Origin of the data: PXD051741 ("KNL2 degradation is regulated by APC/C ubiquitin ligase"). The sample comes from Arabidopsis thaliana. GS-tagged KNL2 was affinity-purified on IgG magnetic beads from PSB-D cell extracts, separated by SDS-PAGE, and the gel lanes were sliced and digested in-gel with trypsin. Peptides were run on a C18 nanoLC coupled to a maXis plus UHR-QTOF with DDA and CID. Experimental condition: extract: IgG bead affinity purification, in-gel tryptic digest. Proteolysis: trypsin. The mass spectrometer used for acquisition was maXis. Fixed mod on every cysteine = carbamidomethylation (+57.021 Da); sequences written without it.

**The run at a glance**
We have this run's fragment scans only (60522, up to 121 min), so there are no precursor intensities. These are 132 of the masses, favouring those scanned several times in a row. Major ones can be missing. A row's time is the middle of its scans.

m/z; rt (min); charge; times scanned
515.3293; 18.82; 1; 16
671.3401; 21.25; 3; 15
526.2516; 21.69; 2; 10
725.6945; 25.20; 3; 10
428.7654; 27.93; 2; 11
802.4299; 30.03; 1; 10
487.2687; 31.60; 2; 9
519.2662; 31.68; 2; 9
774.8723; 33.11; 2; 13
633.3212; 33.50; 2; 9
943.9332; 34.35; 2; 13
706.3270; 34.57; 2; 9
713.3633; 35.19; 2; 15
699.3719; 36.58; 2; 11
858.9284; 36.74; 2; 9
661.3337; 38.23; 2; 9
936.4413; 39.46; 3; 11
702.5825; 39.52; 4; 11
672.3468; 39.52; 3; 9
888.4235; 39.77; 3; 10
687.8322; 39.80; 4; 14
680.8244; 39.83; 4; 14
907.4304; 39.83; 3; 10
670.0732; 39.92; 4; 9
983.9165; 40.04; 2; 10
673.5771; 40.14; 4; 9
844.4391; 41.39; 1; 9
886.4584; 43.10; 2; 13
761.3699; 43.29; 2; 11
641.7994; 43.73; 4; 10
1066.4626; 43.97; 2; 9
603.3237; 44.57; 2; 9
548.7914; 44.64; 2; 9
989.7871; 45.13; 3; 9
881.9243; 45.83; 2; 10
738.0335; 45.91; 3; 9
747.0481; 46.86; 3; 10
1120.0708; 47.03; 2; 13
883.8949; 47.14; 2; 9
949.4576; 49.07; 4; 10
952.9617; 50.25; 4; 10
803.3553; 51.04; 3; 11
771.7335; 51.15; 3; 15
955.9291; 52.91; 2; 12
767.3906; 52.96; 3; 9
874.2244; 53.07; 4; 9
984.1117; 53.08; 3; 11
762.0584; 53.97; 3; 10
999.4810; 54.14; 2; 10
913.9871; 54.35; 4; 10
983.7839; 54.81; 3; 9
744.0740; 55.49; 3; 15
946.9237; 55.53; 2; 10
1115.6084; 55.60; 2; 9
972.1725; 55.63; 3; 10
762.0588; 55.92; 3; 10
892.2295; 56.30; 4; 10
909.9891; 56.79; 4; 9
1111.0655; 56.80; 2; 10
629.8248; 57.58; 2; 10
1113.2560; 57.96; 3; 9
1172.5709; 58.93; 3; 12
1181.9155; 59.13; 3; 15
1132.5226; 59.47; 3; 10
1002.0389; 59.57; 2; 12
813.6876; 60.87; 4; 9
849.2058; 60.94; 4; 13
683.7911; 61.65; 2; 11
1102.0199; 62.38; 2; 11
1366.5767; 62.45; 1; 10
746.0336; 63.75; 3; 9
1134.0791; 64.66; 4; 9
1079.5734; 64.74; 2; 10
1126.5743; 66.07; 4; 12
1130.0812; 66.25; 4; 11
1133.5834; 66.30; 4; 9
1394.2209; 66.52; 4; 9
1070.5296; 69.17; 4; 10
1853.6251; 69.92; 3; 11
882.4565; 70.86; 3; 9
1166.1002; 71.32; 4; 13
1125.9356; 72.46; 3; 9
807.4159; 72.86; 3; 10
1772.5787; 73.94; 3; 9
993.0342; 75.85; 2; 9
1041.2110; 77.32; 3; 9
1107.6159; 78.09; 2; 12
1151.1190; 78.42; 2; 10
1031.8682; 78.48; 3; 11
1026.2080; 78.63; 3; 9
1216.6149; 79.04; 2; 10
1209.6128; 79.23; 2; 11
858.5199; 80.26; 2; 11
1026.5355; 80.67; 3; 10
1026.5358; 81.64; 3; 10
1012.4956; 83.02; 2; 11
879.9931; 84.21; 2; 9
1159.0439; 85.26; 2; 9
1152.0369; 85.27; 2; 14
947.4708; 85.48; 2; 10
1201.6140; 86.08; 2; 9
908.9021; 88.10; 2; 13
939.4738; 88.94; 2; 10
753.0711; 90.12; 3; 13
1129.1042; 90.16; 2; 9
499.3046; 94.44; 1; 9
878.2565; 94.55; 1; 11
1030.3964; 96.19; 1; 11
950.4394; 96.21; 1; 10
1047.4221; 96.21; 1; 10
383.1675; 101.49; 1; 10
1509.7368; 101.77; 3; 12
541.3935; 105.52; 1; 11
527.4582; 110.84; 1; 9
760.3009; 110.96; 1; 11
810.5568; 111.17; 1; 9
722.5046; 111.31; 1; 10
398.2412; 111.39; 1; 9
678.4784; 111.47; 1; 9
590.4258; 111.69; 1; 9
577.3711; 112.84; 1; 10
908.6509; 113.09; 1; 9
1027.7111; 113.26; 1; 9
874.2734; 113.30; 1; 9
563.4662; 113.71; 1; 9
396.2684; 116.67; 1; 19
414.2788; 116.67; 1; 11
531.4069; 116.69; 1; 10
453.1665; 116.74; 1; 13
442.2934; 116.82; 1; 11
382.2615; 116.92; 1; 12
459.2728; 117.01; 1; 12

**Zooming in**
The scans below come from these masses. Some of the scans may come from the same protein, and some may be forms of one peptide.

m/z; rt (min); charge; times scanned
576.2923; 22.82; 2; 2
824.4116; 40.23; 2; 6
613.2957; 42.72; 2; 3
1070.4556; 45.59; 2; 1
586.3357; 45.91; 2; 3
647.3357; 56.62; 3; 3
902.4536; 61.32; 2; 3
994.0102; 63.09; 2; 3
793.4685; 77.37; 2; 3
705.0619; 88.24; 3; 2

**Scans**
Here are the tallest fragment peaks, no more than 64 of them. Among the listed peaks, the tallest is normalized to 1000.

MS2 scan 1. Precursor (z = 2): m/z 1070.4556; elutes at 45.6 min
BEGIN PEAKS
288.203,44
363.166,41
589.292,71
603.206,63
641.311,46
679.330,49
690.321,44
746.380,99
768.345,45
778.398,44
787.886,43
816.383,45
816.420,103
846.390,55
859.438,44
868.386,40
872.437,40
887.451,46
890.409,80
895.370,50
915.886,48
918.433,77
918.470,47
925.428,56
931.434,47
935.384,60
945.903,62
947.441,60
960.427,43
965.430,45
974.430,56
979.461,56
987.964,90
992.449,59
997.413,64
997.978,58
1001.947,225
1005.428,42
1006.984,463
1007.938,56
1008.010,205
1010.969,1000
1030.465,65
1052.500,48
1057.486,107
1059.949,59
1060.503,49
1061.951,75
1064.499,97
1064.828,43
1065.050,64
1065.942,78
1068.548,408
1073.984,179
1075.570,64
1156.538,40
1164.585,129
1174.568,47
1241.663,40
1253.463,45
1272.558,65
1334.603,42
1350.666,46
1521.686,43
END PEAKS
Assignment: M(ox)GSDNVWCEGTAAGVDADLR [high, 90%]
Matched peaks: 288.203 = y2+, 589.292 = y5+, 603.206 = b6-NH3+, 816.420 = y8+, 887.451 = y9+, 1061.951 = parent-NH3++, 1174.568 = y12+, 1253.463 = b11+, 1334.603 = y13+

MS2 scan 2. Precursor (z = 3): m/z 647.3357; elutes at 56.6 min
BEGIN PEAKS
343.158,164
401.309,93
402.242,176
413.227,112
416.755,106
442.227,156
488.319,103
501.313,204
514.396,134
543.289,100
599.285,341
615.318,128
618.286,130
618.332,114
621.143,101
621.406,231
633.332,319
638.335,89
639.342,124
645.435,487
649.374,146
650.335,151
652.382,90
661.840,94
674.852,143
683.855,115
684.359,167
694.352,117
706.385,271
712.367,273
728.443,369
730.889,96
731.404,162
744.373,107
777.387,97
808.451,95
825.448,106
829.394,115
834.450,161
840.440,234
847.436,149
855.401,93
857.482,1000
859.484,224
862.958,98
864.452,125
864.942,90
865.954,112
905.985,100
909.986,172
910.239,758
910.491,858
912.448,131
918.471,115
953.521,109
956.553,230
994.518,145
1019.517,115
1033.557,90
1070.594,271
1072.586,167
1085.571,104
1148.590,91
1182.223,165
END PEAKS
Assignment: NQQNFLELLQLGETHR [high, 90%]
Matched peaks: 413.227 = y3+, 599.285 = y5+, 694.352 = y6-H2O+, 712.367 = y6+, 840.440 = y7+, 953.521 = y8+

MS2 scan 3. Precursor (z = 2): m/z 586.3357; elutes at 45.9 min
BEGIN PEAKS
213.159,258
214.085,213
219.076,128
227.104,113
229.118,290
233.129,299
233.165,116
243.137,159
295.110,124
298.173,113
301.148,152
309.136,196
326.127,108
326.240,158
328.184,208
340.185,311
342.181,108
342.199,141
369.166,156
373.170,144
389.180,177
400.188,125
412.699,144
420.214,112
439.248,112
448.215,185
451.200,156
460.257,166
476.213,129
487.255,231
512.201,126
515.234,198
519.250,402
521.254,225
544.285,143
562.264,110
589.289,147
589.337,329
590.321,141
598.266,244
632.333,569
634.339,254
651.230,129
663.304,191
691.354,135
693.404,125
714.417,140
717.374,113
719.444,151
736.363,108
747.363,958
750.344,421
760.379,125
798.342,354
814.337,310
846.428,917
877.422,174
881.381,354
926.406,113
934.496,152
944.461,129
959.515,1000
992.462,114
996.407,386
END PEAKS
Assignment: LVLVDLAGSER [very high, 99%]
Matched peaks: 213.159 = b2+, 326.240 = b3+, 328.184 = internal LVD, 448.215 = y4+, 519.250 = y5+, 632.333 = y6+, 747.363 = y7+, 846.428 = y8+, 959.515 = y9+

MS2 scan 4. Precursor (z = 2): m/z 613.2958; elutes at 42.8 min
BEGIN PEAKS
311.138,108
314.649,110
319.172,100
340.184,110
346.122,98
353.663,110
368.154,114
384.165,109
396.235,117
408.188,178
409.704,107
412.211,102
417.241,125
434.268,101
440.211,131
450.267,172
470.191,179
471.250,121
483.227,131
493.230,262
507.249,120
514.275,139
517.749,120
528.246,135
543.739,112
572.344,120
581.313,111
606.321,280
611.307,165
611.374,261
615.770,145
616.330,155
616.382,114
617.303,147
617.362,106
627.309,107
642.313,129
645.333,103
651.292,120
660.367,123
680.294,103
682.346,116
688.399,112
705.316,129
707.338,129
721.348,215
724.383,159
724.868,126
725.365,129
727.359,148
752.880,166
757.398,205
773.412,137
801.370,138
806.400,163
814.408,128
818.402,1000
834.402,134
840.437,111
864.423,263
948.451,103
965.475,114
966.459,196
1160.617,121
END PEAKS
Assignment: YPFPDLSSSGR [very high, 99%]
Matched peaks: 319.172 = y3+, 408.188 = b3+, 409.704 = y8++, 606.321 = y6+, 721.348 = y7+, 801.370 = y8-NH3+, 818.402 = y8+, 948.451 = y9-NH3+, 965.475 = y9+

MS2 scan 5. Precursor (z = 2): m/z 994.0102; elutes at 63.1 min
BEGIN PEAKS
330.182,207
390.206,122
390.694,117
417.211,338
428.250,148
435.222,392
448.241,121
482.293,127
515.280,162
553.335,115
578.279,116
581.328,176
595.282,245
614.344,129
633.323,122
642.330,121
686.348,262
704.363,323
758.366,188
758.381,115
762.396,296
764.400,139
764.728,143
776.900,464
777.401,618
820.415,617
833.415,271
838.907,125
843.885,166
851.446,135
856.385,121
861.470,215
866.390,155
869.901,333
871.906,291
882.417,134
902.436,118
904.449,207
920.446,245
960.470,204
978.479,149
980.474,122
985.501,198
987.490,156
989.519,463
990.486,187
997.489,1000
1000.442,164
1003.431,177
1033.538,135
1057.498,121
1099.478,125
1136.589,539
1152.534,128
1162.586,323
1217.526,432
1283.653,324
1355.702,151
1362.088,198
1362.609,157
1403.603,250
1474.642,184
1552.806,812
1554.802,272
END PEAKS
Assignment: FSISPTAFFQVNTVTAEK [very high, 99%]
Matched peaks: 330.182 = b3-H2O+, 417.211 = b4-H2O+, 435.222 = b4+, 448.241 = y4+, 633.323 = b6+, 642.330 = y11++, 686.348 = b7-H2O+, 704.363 = b7+, 762.396 = y7+, 776.900 = y14++, 777.401 = y14++ isotope, 820.415 = y15++, 833.415 = b8-H2O+, 851.446 = b8+, 861.470 = y8+, 980.474 = b9-H2O+, 985.501 = parent-NH3++, 989.519 = y9+, 1136.589 = y10+, 1283.653 = y11+, 1552.806 = y14+

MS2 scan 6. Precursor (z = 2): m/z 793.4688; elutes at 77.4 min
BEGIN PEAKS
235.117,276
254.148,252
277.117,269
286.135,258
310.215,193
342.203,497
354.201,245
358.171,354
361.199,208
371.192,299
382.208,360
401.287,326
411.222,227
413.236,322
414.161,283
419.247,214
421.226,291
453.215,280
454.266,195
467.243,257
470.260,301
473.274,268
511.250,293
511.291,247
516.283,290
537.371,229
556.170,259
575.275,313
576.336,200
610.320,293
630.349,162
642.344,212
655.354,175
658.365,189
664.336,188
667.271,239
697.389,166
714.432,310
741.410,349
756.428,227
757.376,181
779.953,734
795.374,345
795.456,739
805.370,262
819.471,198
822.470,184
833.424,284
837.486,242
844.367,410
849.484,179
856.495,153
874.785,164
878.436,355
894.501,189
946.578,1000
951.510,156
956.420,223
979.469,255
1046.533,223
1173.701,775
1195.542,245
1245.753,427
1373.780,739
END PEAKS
Assignment: IVEAGGLTSLLMLLR [very high, 99%]
Matched peaks: 342.203 = b3+, 401.287 = y3+, 413.236 = b4+, 470.260 = b5+, 741.410 = b8+, 946.578 = y8+, 1173.701 = y11+, 1373.780 = y13+

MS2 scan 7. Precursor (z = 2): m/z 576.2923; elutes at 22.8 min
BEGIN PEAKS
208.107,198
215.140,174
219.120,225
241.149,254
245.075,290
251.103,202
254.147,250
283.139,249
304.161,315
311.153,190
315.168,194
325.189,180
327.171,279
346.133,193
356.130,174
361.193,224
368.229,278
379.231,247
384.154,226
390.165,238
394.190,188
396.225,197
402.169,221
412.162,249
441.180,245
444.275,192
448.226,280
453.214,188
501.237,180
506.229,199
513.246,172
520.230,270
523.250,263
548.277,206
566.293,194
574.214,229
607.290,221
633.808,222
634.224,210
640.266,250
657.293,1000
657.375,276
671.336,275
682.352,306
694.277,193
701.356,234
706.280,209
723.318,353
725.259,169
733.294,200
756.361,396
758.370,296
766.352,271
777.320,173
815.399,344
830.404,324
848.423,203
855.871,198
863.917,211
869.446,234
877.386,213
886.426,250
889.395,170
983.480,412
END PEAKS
Assignment: APNLVHTDER [very high, 99%]
Matched peaks: 283.139 = b3+, 304.161 = y2+, 368.229 = a4+, 396.225 = b4+, 520.230 = y4+, 640.266 = y5-NH3+, 657.293 = y5+, 756.361 = y6+, 848.423 = b8+, 869.446 = y7+, 983.480 = y8+

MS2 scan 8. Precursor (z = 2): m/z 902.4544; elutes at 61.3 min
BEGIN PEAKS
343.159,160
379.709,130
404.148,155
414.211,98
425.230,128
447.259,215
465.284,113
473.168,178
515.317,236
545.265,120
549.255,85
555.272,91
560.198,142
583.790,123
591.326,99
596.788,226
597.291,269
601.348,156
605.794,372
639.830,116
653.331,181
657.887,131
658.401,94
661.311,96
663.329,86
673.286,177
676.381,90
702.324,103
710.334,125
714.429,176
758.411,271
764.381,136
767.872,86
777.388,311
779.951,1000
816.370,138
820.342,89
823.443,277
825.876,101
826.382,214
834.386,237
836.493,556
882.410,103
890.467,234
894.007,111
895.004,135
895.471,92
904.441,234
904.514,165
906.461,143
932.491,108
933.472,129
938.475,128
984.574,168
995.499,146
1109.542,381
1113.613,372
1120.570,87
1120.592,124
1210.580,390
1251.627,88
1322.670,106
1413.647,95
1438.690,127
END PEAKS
Assignment: (ac)-METSSIEINELPVATK [high, 90%]
Matched peaks: 404.148 = b3+, 473.168 = b4-H2O+, 515.317 = y5+, 560.198 = b5-H2O+, 673.286 = b6-H2O+, 820.342 = b7+, 984.574 = y9+, 1113.613 = y10+

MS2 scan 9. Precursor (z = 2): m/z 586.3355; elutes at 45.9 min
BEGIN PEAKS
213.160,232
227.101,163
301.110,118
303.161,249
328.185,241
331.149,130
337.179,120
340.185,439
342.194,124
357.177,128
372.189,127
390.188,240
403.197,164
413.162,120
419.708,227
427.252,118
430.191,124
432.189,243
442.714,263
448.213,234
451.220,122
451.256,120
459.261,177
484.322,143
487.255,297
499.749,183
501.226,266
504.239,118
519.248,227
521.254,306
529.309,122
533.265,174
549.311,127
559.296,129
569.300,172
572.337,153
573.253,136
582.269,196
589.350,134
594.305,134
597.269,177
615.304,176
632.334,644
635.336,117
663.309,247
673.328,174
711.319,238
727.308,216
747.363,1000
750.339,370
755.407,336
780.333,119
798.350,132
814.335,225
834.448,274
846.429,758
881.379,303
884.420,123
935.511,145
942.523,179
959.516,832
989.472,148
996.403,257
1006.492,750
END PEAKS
Same precursor as scan 3 and at about the same time. Recurring here: scan 3's b2+, y4+, y5+, y6+, y7+, y8+ and y9+.
Assignment: LVLVDLAGSER [very high, 99%]
Matched peaks: 213.160 = b2+, 328.185 = internal LVD, 357.177 = internal DLAG, 427.252 = internal VLVD, 448.213 = y4+, 519.248 = y5+, 615.304 = y6-NH3+, 632.334 = y6+, 747.363 = y7+, 846.429 = y8+, 959.516 = y9+

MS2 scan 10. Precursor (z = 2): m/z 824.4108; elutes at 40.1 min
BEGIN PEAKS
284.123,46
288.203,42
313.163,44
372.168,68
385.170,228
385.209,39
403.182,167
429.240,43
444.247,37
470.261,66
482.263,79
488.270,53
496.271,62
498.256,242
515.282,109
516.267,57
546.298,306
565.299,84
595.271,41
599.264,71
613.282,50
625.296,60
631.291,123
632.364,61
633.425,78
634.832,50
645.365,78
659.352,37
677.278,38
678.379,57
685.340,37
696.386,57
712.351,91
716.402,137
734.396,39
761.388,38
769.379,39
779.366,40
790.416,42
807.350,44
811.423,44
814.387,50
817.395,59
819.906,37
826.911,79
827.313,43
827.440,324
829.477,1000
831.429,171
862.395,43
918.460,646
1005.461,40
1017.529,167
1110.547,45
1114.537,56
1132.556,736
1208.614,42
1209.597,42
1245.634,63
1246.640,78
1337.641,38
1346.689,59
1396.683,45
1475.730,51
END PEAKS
Assignment: ATETIDVSDAVGSNIR [very high, 99%]
Matched peaks: 284.123 = b3-H2O+, 288.203 = y2+, 385.170 = b4-H2O+, 403.182 = b4+, 488.270 = a5+, 498.256 = b5-H2O+, 516.267 = b5+, 546.298 = y5+, 613.282 = b6-H2O+, 631.291 = b6+, 645.365 = y6+, 712.351 = b7-H2O+, 716.402 = y7+, 817.395 = b8+, 831.429 = y8+, 918.460 = y9+, 1017.529 = y10+, 1114.537 = y11-H2O+, 1132.556 = y11+, 1245.634 = y12+, 1246.640 = y12+ isotope, 1346.689 = y13+, 1475.730 = y14+

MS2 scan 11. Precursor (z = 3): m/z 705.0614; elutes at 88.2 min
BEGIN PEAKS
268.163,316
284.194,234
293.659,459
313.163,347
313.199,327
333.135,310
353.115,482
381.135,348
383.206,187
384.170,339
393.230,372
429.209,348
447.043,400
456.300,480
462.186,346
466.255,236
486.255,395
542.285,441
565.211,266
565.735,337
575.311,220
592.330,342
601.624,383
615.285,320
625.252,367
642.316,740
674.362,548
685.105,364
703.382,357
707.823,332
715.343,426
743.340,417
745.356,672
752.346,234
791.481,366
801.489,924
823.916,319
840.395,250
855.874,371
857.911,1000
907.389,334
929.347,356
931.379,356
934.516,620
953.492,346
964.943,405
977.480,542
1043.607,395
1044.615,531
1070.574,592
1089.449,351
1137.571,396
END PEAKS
Assignment: QATDETLVLVLETLQQAIK [low, 60%]; alternatively something else [low, 40%]
Matched peaks: 801.489 = y7+, 840.395 = b8-H2O+, 953.492 = b9-H2O+, 1043.607 = y9+, 1070.574 = b10+

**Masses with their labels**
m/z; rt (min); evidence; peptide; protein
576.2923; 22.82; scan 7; APNLVHTDER; EMB1467
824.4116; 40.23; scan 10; ATETIDVSDAVGSNIR; EMB1467
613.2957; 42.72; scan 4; YPFPDLSSSGR; ARID4
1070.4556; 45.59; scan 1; M(ox)GSDNVWCEGTAAGVDADLR; EMB1467
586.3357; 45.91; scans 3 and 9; LVLVDLAGSER; KINUB
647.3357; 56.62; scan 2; NQQNFLELLQLGETHR; KINUB
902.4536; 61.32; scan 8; (ac)-METSSIEINELPVATK; C3H1-type domain-containing protein (A0A654EWZ8)
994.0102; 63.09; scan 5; FSISPTAFFQVNTVTAEK; C3H1-type domain-containing protein (A0A654EWZ8)
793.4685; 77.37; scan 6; IVEAGGLTSLLMLLR; KINUB
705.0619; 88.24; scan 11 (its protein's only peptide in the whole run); QATDETLVLVLETLQQAIK (uncertain); ARM repeat superfamily protein (F4IE40), if the peptide is right (rests on one peptide)

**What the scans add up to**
- Scans 1, 7 and 10: 3 peptides of NADH dehydrogenase [ubiquinone] iron-sulfur protein 1, mitochondrial (EMB1467, Q9FGI6). These scans cover residues 289-304, 403-422 and 684-693 of its 748 residues.
- Scans 2, 3, 6 and 9: 3 peptides of Kinesin-like protein KIN-UB (KINUB, Q9LPC6). These scans cover residues 233-248, 304-314 and 673-687 of its 894 residues.
- Scans 5 and 8: 2 peptides of C3H1-type domain-containing protein (AN1_LOCUS9247, A0A654EWZ8). These scans cover residues 1-16 and 525-542 of its 807 residues.